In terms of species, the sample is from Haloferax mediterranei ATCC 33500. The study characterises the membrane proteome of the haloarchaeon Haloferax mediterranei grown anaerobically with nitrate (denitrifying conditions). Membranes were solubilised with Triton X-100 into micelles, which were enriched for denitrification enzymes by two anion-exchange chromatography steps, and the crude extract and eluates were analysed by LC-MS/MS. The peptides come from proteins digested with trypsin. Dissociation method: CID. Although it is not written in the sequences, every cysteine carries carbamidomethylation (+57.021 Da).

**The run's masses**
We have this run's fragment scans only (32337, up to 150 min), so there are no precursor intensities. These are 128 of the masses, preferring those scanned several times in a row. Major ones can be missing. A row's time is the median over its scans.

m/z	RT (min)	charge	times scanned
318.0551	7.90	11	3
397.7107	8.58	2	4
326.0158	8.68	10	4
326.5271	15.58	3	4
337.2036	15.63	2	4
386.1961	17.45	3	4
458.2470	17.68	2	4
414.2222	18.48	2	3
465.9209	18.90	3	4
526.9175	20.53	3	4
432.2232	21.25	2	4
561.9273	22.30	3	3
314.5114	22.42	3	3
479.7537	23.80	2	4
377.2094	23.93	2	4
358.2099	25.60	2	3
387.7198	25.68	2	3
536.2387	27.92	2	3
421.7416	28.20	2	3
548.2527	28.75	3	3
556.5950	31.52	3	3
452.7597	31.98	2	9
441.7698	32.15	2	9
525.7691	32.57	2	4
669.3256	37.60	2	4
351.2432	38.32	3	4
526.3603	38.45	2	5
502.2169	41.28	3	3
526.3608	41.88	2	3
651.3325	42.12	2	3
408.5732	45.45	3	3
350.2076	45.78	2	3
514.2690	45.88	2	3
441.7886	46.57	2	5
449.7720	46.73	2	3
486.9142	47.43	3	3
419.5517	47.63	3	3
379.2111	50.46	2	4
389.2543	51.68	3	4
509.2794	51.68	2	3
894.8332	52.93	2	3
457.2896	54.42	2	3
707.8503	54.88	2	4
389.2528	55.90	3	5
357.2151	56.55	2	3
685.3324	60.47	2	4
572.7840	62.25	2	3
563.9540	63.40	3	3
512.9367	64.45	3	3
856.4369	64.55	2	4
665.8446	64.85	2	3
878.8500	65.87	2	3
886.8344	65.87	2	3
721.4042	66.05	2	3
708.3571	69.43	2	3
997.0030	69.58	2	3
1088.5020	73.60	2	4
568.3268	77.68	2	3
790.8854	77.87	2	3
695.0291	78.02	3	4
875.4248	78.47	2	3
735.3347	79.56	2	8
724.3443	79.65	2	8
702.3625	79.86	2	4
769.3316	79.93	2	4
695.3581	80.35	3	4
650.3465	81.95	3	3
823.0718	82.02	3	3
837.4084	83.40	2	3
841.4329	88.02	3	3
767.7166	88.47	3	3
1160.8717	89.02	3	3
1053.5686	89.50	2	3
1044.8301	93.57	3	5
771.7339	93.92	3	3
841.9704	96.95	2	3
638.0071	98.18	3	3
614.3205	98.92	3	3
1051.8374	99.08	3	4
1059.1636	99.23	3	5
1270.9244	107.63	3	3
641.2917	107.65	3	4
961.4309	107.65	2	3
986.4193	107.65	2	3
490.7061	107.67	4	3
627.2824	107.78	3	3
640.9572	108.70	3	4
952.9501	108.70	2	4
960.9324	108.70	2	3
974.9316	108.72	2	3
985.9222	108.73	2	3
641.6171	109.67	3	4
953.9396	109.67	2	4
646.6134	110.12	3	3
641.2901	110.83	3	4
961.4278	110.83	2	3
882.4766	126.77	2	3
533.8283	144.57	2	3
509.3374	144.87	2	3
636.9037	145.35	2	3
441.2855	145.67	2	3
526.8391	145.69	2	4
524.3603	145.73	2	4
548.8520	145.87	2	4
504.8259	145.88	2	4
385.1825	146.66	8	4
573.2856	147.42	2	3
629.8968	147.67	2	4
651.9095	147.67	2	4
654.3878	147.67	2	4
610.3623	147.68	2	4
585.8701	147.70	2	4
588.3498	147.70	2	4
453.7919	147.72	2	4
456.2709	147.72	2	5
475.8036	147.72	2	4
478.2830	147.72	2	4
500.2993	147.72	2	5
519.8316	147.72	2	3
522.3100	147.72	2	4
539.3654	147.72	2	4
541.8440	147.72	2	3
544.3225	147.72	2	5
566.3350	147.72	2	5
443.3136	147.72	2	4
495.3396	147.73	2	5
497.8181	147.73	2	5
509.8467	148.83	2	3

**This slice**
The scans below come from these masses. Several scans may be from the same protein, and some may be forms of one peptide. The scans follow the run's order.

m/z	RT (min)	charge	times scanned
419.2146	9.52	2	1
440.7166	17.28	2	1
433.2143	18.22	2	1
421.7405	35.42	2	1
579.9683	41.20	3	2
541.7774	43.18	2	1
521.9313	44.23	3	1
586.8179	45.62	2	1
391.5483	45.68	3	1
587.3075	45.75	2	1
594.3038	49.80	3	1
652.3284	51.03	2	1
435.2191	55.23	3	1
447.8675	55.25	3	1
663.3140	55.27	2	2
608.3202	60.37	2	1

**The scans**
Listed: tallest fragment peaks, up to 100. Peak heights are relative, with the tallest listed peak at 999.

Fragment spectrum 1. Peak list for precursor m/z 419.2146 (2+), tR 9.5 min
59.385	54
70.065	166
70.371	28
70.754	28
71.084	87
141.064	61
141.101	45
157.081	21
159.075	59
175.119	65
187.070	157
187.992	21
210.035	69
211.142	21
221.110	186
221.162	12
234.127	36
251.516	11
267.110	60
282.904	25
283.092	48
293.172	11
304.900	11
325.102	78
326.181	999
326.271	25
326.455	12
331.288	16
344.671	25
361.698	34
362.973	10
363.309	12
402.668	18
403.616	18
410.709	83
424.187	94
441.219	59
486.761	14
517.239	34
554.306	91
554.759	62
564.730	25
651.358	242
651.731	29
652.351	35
Fragment matches:
m/z 70.065: immonium P
m/z 159.075: a2
m/z 175.119: y1
m/z 187.070: b2
m/z 211.142: internal PL
m/z 267.110: internal HE
m/z 326.181: y5^2+
m/z 361.698: y6^2+
m/z 410.709: p-NH3^2+
m/z 424.187: y3-NH3
m/z 441.219: y3
m/z 554.306: y4
m/z 651.358: y5
Candidates, best first:
1) DAPLHER (prob. 95%)
Protein: Large ribosomal subunit protein uL24 (rpl24P, I3R7P8)

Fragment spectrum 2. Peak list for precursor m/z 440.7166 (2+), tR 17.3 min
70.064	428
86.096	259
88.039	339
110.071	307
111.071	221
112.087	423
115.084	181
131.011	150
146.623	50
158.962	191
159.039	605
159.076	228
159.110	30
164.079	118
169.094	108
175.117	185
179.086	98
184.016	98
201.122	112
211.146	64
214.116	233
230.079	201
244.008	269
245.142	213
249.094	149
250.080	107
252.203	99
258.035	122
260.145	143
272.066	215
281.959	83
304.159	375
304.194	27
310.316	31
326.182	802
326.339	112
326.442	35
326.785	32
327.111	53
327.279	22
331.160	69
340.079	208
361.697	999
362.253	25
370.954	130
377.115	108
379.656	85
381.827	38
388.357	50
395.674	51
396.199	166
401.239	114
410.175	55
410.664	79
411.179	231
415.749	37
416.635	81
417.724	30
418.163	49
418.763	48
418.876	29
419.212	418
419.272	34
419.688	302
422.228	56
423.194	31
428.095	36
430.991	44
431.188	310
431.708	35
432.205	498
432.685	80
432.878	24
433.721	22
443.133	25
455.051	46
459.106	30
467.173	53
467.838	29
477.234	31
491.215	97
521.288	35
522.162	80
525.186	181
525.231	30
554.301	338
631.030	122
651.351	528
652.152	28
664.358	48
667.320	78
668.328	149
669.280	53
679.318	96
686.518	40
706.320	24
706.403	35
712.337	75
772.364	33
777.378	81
Compared with scan 1, this peptide measures about 43.00 Da heavier. Recurring here: scan 1's y1, y4, y5, y5^2+ and y6^2+. Shifted by that mass: that scan's b2 to 230.079.
Fragment matches:
m/z 70.064: immonium P
m/z 86.096: immonium L/I
m/z 88.039: immonium D
m/z 110.071: immonium H
m/z 112.087: immonium R-NH3
m/z 159.039: b1
m/z 175.117: y1
m/z 230.079: b2
m/z 304.159: y2
m/z 326.182: y5^2+
m/z 361.697: y6^2+
m/z 431.708: p-H2O^2+
m/z 432.205: p-NH3^2+
m/z 554.301: y4
m/z 651.351: y5
m/z 706.320: b6
Candidates, best first:
1) [Carbamyl]-DAPLHER (prob. 85%)
Protein: Large ribosomal subunit protein uL24 (rpl24P, I3R7P8)

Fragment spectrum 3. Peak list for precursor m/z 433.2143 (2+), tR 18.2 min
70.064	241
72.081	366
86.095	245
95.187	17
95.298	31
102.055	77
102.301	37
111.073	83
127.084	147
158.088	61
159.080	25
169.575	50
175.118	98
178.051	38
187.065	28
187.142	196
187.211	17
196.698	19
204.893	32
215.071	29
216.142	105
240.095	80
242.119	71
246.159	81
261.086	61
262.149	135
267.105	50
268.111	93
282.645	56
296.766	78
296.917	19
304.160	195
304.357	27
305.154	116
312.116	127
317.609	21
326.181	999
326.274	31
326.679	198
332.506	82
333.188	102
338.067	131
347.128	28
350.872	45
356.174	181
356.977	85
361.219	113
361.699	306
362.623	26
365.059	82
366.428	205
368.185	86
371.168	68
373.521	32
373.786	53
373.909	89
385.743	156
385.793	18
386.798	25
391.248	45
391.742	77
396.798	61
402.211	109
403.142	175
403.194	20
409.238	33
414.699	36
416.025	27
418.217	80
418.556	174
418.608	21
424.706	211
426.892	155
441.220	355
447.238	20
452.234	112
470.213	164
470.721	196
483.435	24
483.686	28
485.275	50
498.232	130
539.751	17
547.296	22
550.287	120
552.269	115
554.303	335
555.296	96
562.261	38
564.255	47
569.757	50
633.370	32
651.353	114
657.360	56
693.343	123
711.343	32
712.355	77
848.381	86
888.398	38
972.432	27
Against scan 1, the neutral mass is about 28.00 Da heavier. Recurring here: that scan's y1, y3, y4, y5, y5^2+ and y6^2+.
Fragment matches:
m/z 70.064: immonium P
m/z 86.095: immonium L/I
m/z 102.055: immonium E
m/z 175.118: y1
m/z 304.160: y2
m/z 312.116: b3
m/z 326.181: y5^2+
m/z 361.699: y6^2+
m/z 441.220: y3
m/z 554.303: y4
m/z 562.261: b5
m/z 651.353: y5
Candidates, best first:
1) [Formyl]-DAPLHER (prob. 90%)
Protein: Large ribosomal subunit protein uL24 (rpl24P, I3R7P8)

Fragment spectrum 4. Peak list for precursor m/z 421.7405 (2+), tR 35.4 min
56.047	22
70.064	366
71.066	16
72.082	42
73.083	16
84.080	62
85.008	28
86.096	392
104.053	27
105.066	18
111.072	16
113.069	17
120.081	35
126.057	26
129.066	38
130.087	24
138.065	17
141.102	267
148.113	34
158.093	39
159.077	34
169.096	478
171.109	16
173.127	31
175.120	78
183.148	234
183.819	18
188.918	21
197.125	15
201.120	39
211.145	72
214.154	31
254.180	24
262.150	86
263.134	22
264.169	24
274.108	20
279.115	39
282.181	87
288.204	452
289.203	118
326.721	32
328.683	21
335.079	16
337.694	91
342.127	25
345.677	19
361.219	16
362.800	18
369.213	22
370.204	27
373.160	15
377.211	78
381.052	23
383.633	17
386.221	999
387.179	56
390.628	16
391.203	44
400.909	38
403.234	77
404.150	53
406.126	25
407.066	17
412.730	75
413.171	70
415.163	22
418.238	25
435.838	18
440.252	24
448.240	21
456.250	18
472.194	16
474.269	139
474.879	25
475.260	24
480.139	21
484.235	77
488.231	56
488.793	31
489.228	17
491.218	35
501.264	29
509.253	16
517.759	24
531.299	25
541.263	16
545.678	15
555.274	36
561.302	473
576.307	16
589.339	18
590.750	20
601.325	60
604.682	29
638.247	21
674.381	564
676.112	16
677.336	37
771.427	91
Fragment matches:
m/z 70.064: immonium P
m/z 86.096: immonium L/I
m/z 141.102: a2
m/z 158.093: y1-NH3
m/z 159.077: internal SA
m/z 169.096: b2
m/z 175.120: y1
m/z 183.148: internal PL-CO
m/z 211.145: internal PL
m/z 264.169: b3-H2O
m/z 282.181: b3
m/z 288.204: y2
m/z 337.694: y6^2+
m/z 369.213: b4
m/z 377.211: y7-H2O^2+
m/z 386.221: y7^2+
m/z 403.234: y3
m/z 412.730: p-H2O^2+
m/z 440.252: b5
m/z 456.250: y4-H2O
m/z 474.269: y4
m/z 555.274: b6
m/z 561.302: y5
m/z 674.381: y6
m/z 771.427: y7
Candidates, best first:
1) APLSADLR (prob. 99%)
Protein: Large ribosomal subunit protein uL24 (rpl24P, I3R7P8)

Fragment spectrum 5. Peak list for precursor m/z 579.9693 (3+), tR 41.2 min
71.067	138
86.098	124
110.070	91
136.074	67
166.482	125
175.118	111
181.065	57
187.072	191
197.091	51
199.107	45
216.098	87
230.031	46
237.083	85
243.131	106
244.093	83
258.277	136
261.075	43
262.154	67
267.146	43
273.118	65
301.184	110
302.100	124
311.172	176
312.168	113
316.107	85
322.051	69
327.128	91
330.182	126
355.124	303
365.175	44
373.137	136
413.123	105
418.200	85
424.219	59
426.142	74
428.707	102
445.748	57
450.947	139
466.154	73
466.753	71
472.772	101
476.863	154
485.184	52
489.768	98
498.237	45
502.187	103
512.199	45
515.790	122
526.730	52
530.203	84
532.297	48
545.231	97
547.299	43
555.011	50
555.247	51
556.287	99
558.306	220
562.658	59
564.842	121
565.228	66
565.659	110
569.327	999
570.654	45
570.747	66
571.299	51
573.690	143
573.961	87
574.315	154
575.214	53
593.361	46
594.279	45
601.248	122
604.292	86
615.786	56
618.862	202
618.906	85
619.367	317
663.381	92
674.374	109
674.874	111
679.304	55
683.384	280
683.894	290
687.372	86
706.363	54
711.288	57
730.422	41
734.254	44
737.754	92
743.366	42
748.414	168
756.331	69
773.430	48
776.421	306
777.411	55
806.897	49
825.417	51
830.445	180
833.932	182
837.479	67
Fragment matches:
m/z 86.098: immonium L/I
m/z 175.118: y1
m/z 187.072: b2
m/z 216.098: a3
m/z 244.093: b3
m/z 273.118: internal ASN
m/z 302.100: internal DGE
m/z 355.124: b4-H2O
m/z 373.137: b4
m/z 502.187: b5
m/z 556.287: y15^3+
m/z 569.327: y10^2+
m/z 573.961: p-H2O^3+
m/z 601.248: b6
m/z 618.862: y11^2+
m/z 674.374: y12-H2O^2+
m/z 674.874: y12-NH3^2+
m/z 683.384: y12^2+
m/z 776.421: y14^2+
m/z 825.417: y15-NH3^2+
m/z 833.932: y15^2+
Candidates, best first:
1) ADGEEVPRPLQASNVR (prob. 90%)
Protein: Large ribosomal subunit protein uL24 (rpl24P, I3R7P8)

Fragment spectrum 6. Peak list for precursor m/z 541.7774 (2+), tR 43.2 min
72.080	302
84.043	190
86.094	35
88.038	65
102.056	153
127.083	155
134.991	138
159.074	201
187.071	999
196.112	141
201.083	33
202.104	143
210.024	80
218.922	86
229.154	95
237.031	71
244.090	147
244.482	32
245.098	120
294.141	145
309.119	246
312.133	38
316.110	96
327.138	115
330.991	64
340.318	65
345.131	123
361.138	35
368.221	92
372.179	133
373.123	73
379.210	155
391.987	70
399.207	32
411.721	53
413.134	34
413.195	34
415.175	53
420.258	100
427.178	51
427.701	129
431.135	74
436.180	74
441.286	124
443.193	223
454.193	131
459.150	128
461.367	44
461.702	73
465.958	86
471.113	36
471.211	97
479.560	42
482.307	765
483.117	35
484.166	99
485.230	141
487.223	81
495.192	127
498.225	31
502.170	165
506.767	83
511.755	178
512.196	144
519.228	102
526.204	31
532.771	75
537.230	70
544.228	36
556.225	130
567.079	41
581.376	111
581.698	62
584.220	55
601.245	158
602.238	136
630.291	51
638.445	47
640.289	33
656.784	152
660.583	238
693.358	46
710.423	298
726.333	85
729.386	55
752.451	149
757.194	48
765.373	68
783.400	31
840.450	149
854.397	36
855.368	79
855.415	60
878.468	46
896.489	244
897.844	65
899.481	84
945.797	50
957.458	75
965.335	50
Against scan 5, this peptide measures about 655.35 Da lighter. Recurring here: that scan's b2, b3 and b6.
Fragment matches:
m/z 72.080: immonium V
m/z 84.043: immonium E-H2O
m/z 88.038: immonium D
m/z 102.056: immonium E
m/z 159.074: a2
m/z 187.071: b2
m/z 229.154: y2
m/z 244.090: b3
m/z 411.721: y7-NH3^2+
m/z 427.701: b8^2+
m/z 482.307: y4
m/z 484.166: b5-H2O
m/z 502.170: b5
m/z 532.771: p-H2O^2+
m/z 581.376: y5
m/z 601.245: b6
m/z 710.423: y6
m/z 854.397: b8
m/z 878.468: y8-H2O
m/z 896.489: y8
Candidates, best first:
1) ADGEEVPRPL (prob. 99%)
Protein: Large ribosomal subunit protein uL24 (rpl24P, I3R7P8)

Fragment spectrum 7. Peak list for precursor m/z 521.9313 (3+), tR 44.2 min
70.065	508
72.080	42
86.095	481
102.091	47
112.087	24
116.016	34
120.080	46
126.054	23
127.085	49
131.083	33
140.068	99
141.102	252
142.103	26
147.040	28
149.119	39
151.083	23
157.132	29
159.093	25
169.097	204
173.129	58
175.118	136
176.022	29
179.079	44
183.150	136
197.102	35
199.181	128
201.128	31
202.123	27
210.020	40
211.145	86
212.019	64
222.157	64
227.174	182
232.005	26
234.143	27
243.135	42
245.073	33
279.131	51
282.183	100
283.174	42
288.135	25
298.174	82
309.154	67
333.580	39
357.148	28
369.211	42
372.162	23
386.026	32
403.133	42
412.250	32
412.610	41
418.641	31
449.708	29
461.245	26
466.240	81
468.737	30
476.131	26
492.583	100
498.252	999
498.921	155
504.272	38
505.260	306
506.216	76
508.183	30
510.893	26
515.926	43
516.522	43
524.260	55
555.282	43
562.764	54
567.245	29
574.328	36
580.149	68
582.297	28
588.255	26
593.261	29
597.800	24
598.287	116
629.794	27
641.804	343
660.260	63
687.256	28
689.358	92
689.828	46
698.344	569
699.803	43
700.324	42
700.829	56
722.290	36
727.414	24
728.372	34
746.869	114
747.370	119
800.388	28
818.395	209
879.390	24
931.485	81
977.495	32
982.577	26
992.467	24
Compared with scan 4, this peptide measures about 721.31 Da heavier. Recurring here: that scan's b2, b3, b4, b6 and y1. Shifted by that mass, divided by the ion's charge: scan 4's y6^2+ to 698.344 (y12^2+ here), y7^2+ to 746.869 (y13^2+ here).
Fragment matches:
m/z 70.065: immonium P
m/z 86.095: immonium L/I
m/z 112.087: immonium R-NH3
m/z 141.102: a2
m/z 142.103: a2 isotope
m/z 151.083: y3-H2O^2+
m/z 169.097: b2
m/z 175.118: y1
m/z 183.150: internal PL-CO
m/z 211.145: internal PL
m/z 282.183: b3
m/z 298.174: internal PLS
m/z 369.211: b4
m/z 468.737: b9-NH3^2+
m/z 498.252: y13^3+
m/z 505.260: y8^2+
m/z 515.926: p-H2O^3+
m/z 555.282: b6
m/z 562.764: y9^2+
m/z 593.261: y5-H2O
m/z 598.287: y10^2+
m/z 641.804: y11^2+
m/z 689.828: y12-NH3^2+
m/z 698.344: y12^2+
m/z 746.869: y13^2+
m/z 747.370: y13^2+ isotope
m/z 879.390: y7-NH3
m/z 992.467: y8-NH3
Candidates, best first:
1) APLSADLREEYGSR (prob. 99%)
Protein: Large ribosomal subunit protein uL24 (rpl24P, I3R7P8)

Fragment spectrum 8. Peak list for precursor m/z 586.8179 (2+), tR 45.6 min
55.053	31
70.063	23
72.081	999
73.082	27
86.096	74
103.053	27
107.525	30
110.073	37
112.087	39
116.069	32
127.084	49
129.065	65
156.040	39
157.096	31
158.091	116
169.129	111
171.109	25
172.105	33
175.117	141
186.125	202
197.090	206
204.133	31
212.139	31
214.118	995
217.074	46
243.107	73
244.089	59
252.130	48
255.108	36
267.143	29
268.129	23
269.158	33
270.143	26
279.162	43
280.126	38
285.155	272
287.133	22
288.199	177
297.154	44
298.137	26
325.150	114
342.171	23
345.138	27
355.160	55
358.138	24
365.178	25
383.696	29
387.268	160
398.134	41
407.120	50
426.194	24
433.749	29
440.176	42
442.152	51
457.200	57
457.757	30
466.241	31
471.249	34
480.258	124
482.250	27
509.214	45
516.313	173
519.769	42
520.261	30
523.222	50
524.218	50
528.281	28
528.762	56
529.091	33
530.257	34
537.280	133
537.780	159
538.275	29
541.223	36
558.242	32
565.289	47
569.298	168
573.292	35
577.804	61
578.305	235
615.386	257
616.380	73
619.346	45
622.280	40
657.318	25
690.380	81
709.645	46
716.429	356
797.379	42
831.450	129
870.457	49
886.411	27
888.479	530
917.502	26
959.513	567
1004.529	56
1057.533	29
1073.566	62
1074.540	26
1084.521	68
Fragment matches:
m/z 72.081: immonium V
m/z 73.082: immonium V isotope
m/z 86.096: immonium L/I
m/z 112.087: immonium R-NH3
m/z 129.065: internal AG
m/z 158.091: y1-NH3
m/z 175.117: y1
m/z 186.125: a2
m/z 197.090: b2-NH3
m/z 214.118: b2
m/z 243.107: internal NAG
m/z 267.143: b3-H2O
m/z 268.129: b3-NH3
m/z 285.155: b3
m/z 288.199: y2
m/z 325.150: b4-NH3
m/z 342.171: b4
m/z 345.138: internal AGDT
m/z 387.268: y3
m/z 440.176: b5-NH3
m/z 457.200: b5
m/z 471.249: y9-H2O^2+
m/z 480.258: y9^2+
m/z 516.313: y4
m/z 528.281: y10-H2O^2+
m/z 528.762: y10-NH3^2+
m/z 530.257: a6
m/z 537.280: y10^2+
m/z 537.780: y10^2+ isotope
m/z 541.223: b6-NH3
m/z 558.242: b6
m/z 577.804: p-H2O^2+
m/z 578.305: p-NH3^2+
m/z 615.386: y5
m/z 657.318: b7
m/z 716.429: y6
m/z 831.450: y7
m/z 870.457: y8-H2O
m/z 888.479: y8
m/z 959.513: y9
m/z 1073.566: y10
Candidates, best first:
1) VNAGDTVEVLR (prob. 99%)
Protein: Large ribosomal subunit protein uL24 (rpl24P, I3R7P8)

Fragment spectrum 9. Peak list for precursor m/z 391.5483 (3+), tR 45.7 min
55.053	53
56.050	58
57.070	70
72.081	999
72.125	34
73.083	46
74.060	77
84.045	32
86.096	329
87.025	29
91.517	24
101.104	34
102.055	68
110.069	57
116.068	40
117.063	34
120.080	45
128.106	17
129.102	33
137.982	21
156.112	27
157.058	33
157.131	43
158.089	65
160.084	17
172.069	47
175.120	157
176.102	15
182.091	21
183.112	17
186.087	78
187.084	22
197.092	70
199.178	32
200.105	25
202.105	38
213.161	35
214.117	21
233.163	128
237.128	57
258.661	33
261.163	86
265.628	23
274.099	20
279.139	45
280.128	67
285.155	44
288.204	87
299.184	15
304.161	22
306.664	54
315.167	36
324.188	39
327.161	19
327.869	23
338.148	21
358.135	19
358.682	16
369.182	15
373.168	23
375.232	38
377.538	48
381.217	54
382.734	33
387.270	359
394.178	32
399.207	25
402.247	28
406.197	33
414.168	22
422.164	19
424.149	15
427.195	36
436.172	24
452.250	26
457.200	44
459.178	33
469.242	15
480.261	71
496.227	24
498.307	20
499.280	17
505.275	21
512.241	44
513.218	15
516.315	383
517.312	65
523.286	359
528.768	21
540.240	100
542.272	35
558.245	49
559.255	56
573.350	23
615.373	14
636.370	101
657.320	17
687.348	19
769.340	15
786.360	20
The same neutral mass as scan 8, at another charge and at about the same time. The peaks in common include scan 8's b6, b7, y1, y2, y3, y4, y5 and y9^2+.
Fragment matches:
m/z 72.081: immonium V
m/z 73.083: immonium V isotope
m/z 74.060: immonium T
m/z 84.045: immonium E-H2O
m/z 86.096: immonium L/I
m/z 102.055: immonium E
m/z 158.089: y1-NH3
m/z 175.120: y1
m/z 186.087: internal NA
m/z 197.092: b2-NH3
m/z 213.161: internal VL
m/z 214.117: b2
m/z 258.661: y4^2+
m/z 285.155: b3
m/z 288.204: y2
m/z 299.184: y5-H2O^2+
m/z 358.135: internal NAGD
m/z 373.168: internal GDTV
m/z 387.270: y3
m/z 457.200: b5
m/z 480.261: y9^2+
m/z 498.307: y4-H2O
m/z 499.280: y4-NH3
m/z 516.315: y4
m/z 528.768: y10-NH3^2+
m/z 540.240: b6-H2O
m/z 558.245: b6
m/z 615.373: y5
m/z 657.320: b7
m/z 769.340: b8-NH3
m/z 786.360: b8
Candidates, best first:
1) VNAGDTVEVLR (prob. 99%)
Protein: Large ribosomal subunit protein uL24 (rpl24P, I3R7P8)

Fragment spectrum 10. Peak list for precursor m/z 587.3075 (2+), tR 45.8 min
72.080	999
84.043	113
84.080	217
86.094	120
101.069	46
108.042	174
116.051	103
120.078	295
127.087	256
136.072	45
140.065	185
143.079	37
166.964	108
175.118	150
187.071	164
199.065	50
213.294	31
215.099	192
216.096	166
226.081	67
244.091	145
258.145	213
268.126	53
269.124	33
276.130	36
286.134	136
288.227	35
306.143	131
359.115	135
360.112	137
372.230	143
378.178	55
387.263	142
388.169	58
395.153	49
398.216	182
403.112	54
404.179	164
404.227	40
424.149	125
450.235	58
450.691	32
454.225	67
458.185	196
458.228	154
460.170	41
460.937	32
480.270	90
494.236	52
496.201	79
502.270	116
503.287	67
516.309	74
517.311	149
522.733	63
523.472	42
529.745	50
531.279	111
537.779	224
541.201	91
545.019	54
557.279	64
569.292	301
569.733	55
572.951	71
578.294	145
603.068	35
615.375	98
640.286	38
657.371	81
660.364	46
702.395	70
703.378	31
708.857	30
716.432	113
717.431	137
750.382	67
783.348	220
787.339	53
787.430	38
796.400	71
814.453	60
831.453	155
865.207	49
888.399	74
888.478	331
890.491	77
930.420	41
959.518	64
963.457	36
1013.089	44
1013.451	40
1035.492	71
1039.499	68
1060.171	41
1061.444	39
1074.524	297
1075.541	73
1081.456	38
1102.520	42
Compared with scan 9, the neutral mass is about 0.98 Da heavier. Recurring here: scan 9's y1, y3, y4, y5 and y9^2+. Moved by the same mass: that scan's b2 to 215.099, b3 to 286.134, b5 to 458.185, b8 to 787.339.
Fragment matches:
m/z 72.080: immonium V
m/z 84.043: immonium E-H2O
m/z 86.094: immonium L/I
m/z 175.118: y1
m/z 215.099: b2
m/z 244.091: internal N[Deamidated]AG
m/z 258.145: a3
m/z 268.126: b3-H2O
m/z 286.134: b3
m/z 359.115: internal N[Deamidated]AGD
m/z 387.263: y3
m/z 458.185: b5
m/z 480.270: y9^2+
m/z 516.309: y4
m/z 537.779: y10^2+
m/z 578.294: p-H2O^2+
m/z 615.375: y5
m/z 640.286: b7-H2O
m/z 716.432: y6
m/z 787.339: b8
m/z 831.453: y7
m/z 888.478: y8
m/z 959.518: y9
m/z 1074.524: y10
Candidates, best first:
1) VN[Deamidated]AGDTVEVLR (prob. 99%)
Protein: Large ribosomal subunit protein uL24 (rpl24P, I3R7P8)

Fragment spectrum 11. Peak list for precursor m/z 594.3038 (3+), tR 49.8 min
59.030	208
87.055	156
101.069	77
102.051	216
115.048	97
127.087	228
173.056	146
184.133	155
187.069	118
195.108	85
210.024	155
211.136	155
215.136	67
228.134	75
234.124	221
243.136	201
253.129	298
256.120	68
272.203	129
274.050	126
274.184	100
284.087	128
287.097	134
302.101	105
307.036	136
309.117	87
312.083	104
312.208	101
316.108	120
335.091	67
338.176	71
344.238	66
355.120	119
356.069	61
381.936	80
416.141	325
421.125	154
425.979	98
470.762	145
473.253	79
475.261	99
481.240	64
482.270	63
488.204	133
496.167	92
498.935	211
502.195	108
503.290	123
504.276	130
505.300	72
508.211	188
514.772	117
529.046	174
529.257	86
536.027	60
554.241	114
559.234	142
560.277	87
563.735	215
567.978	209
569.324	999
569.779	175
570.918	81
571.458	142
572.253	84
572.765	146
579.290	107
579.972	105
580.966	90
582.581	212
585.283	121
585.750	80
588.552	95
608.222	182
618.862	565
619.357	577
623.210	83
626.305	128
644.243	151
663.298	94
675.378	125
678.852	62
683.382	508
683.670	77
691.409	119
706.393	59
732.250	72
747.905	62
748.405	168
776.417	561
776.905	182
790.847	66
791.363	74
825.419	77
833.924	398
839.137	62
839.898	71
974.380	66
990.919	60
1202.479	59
Against scan 5, the neutral mass is about 43.00 Da heavier. Shared peaks include that scan's y10^2+, y11^2+, y12^2+, y14^2+ and y15^2+. Shifted by that mass: that scan's b3 to 287.097, b4 to 416.141, b6 to 644.243.
Fragment matches:
m/z 87.055: a1
m/z 115.048: b1
m/z 274.184: y2
m/z 287.097: b3
m/z 416.141: b4
m/z 475.261: y4
m/z 482.270: internal EVPR
m/z 498.935: y13^3+
m/z 569.324: y10^2+
m/z 618.862: y11^2+
m/z 644.243: b6
m/z 683.382: y12^2+
m/z 747.905: y13^2+
m/z 776.417: y14^2+
m/z 825.419: y15-NH3^2+
m/z 833.924: y15^2+
Candidates, best first:
1) [Carbamyl]-ADGEEVPRPLQASNVR (prob. 85%)
Protein: Large ribosomal subunit protein uL24 (rpl24P, I3R7P8)

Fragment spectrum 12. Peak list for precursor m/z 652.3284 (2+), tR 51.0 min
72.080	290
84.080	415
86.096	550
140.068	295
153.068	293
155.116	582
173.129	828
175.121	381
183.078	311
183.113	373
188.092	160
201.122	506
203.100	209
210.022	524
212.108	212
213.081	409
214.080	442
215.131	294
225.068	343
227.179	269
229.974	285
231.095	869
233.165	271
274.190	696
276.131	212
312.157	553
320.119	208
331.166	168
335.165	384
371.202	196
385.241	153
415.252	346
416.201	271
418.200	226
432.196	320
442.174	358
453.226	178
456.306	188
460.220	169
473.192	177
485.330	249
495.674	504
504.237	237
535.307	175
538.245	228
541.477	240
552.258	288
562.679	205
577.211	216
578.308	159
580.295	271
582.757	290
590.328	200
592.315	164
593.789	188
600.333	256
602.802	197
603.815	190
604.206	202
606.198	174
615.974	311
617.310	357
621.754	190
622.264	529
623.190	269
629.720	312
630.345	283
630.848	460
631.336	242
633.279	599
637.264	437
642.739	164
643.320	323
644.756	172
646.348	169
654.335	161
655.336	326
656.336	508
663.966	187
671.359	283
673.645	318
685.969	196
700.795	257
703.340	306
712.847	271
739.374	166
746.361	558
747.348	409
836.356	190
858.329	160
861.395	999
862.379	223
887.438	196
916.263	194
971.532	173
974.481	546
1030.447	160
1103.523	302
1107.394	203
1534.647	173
Fragment matches:
m/z 72.080: immonium V
m/z 86.096: immonium L/I
m/z 173.129: a2
m/z 175.121: y1
m/z 183.113: b2-H2O
m/z 201.122: b2
m/z 274.190: y2
m/z 312.157: b3-H2O
m/z 371.202: y3-H2O
m/z 504.237: y4
m/z 552.258: y9^2+
m/z 593.789: y10-H2O^2+
m/z 633.279: y5
m/z 643.320: p-H2O^2+
m/z 671.359: b6
m/z 746.361: y6
m/z 861.395: y7
m/z 974.481: y8
m/z 1030.447: b9
m/z 1103.523: y9
Candidates, best first:
1) VTELDLEDDVR (prob. 90%)
Protein: Large ribosomal subunit protein uL24 (rpl24P, I3R7P8)

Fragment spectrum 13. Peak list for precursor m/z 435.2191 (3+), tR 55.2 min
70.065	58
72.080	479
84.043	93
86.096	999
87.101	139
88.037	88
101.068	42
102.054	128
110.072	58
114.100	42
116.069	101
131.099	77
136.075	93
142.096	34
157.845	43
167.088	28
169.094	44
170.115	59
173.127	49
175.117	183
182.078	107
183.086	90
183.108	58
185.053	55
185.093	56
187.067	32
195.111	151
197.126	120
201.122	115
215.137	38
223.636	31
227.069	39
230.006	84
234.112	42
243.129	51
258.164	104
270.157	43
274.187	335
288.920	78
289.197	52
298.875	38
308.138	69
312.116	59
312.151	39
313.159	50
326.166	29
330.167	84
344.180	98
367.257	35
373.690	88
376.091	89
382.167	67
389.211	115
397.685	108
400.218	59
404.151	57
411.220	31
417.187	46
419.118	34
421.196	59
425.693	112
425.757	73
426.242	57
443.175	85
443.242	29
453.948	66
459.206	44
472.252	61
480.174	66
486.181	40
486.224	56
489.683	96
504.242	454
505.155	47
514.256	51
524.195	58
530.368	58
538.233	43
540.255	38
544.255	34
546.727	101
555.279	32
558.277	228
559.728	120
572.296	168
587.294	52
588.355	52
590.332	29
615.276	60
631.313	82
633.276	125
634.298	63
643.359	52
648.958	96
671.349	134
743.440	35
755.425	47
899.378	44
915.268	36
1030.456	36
The same neutral mass as scan 12, in a different charge state, but 4 min later. Recurring here: that scan's b2, b6, b9, y1, y2, y4 and y5.
Fragment matches:
m/z 72.080: immonium V
m/z 84.043: immonium E-H2O
m/z 86.096: immonium L/I
m/z 87.101: immonium L/I isotope
m/z 102.054: immonium E
m/z 173.127: a2
m/z 175.117: y1
m/z 195.111: y3^2+
m/z 201.122: b2
m/z 274.187: y2
m/z 308.138: y5-H2O^2+
m/z 312.151: b3-H2O
m/z 330.167: b3
m/z 344.180: internal TEL
m/z 373.690: y6^2+
m/z 389.211: y3
m/z 443.242: b4
m/z 459.206: internal TELD
m/z 486.224: y4-H2O
m/z 504.242: y4
m/z 558.277: b5
m/z 615.276: y5-H2O
m/z 633.276: y5
m/z 671.349: b6
m/z 1030.456: b9
Candidates, best first:
1) VTELDLEDDVR (prob. 99%)
Protein: Large ribosomal subunit protein uL24 (rpl24P, I3R7P8)

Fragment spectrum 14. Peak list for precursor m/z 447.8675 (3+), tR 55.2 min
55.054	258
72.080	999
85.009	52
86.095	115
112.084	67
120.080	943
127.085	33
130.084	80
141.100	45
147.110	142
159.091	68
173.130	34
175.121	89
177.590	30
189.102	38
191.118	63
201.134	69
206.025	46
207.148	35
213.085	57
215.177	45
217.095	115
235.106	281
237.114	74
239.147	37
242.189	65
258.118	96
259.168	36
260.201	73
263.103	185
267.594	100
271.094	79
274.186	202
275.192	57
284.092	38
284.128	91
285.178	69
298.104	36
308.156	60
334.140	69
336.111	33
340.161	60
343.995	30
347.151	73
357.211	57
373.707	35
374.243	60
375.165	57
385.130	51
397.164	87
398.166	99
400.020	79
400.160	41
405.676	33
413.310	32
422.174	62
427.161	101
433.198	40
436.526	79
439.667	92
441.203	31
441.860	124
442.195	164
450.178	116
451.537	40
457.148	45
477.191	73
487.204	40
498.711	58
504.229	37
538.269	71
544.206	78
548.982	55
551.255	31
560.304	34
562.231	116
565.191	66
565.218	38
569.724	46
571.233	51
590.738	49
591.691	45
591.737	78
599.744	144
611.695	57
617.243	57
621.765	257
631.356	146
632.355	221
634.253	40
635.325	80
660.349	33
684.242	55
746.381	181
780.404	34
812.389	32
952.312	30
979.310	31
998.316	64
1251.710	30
Fragment matches: no assignments
Candidates, best first: not identified

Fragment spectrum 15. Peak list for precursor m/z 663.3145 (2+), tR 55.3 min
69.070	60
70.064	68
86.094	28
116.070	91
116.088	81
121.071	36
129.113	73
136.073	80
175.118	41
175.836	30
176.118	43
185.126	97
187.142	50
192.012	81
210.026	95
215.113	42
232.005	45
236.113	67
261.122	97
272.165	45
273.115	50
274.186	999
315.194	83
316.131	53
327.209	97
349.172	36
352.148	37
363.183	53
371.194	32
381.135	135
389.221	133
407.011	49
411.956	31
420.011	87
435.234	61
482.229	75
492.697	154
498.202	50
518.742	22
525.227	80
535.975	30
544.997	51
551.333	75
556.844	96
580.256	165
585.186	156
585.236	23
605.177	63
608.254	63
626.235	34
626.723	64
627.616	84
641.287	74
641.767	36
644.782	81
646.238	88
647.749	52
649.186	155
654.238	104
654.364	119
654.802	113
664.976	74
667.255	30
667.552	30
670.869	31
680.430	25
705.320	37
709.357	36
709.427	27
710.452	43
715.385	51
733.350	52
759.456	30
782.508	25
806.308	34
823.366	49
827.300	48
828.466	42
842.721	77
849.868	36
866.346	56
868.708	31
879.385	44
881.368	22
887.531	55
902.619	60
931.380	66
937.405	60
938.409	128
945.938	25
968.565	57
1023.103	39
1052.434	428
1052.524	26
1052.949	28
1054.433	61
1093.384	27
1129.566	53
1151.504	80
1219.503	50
Relative to scan 12, the neutral mass is about 21.97 Da heavier. The peaks in common include scan 12's y1 and y2. Shifted by that mass: scan 12's b9 to 1052.434.
Fragment matches:
m/z 129.113: immonium R
m/z 175.118: y1
m/z 274.186: y2
m/z 352.148: b3
m/z 580.256: b5
m/z 654.802: p-NH3^2+
m/z 937.405: b8
m/z 1052.434: b9
m/z 1151.504: b10
Candidates, best first:
1) VTELDLEDDVR, carrying a sodium ion in place of a proton (+21.982 Da) at an undetermined site (prob. 85%)
Protein: Large ribosomal subunit protein uL24 (rpl24P, I3R7P8)

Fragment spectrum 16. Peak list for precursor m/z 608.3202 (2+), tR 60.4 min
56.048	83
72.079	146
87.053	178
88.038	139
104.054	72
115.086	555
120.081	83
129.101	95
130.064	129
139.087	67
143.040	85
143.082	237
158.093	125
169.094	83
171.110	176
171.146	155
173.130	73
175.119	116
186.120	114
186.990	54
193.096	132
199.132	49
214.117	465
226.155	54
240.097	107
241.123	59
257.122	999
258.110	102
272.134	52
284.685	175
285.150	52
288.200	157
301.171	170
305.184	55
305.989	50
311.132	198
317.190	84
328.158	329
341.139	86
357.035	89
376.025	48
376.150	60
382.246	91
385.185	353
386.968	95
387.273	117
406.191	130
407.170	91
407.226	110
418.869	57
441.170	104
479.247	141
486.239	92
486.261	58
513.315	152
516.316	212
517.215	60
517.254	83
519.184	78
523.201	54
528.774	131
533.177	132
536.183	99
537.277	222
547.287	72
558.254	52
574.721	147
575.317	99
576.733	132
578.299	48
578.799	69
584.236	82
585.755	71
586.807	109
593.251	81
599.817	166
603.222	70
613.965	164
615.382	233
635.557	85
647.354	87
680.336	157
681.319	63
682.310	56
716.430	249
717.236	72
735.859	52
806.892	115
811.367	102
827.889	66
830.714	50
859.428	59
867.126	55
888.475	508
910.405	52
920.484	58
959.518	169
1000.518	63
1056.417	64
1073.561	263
Against scan 9, the neutral mass is about 43.00 Da heavier. Recurring here: scan 9's y1, y2, y3, y4 and y5. Moved by the same mass: that scan's b2 to 257.122, b3 to 328.158.
Fragment matches:
m/z 72.079: immonium V
m/z 88.038: immonium D
m/z 115.086: a1
m/z 143.082: b1
m/z 158.093: y1-NH3
m/z 175.119: y1
m/z 240.097: b2-NH3
m/z 257.122: b2
m/z 288.200: y2
m/z 311.132: b3-NH3
m/z 328.158: b3
m/z 385.185: b4
m/z 387.273: y3
m/z 407.226: y7-H2O^2+
m/z 516.316: y4
m/z 528.774: y10-NH3^2+
m/z 537.277: y10^2+
m/z 584.236: b6-NH3
m/z 599.817: p-NH3^2+
m/z 615.382: y5
m/z 682.310: b7-H2O
m/z 716.430: y6
m/z 811.367: b8-H2O
m/z 888.475: y8
m/z 959.518: y9
m/z 1073.561: y10
Candidates, best first:
1) [Carbamyl]-VNAGDTVEVLR (prob. 85%)
Protein: Large ribosomal subunit protein uL24 (rpl24P, I3R7P8)

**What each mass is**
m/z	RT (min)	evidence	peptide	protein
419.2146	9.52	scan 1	DAPLHER	rpl24P
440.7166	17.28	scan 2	[Carbamyl]-DAPLHER	rpl24P
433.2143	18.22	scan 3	[Formyl]-DAPLHER	rpl24P
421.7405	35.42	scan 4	APLSADLR	rpl24P
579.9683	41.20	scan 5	ADGEEVPRPLQASNVR	rpl24P
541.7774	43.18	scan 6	ADGEEVPRPL	rpl24P
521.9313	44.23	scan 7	APLSADLREEYGSR	rpl24P
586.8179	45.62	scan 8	VNAGDTVEVLR	rpl24P
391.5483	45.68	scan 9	VNAGDTVEVLR	rpl24P
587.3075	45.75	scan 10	VN[Deamidated]AGDTVEVLR	rpl24P
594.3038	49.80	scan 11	[Carbamyl]-ADGEEVPRPLQASNVR	rpl24P
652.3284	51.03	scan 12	VTELDLEDDVR	rpl24P
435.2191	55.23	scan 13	VTELDLEDDVR	rpl24P
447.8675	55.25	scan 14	no label	-
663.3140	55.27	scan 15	VTELDLEDDVR plus a sodium ion in place of a proton (+21.982 Da), site not determined	rpl24P
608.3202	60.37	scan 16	[Carbamyl]-VNAGDTVEVLR	rpl24P

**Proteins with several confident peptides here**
- Scans 1, 2, 3, 4, 5, 6, 7, 8, 9, 10, 11, 12, 13, 15 and 16: 7 peptides of Large ribosomal subunit protein uL24 (rpl24P, I3R7P8). These scans cover residues 14-20, 26-39, 43-53 and 83-109 of its 118 residues.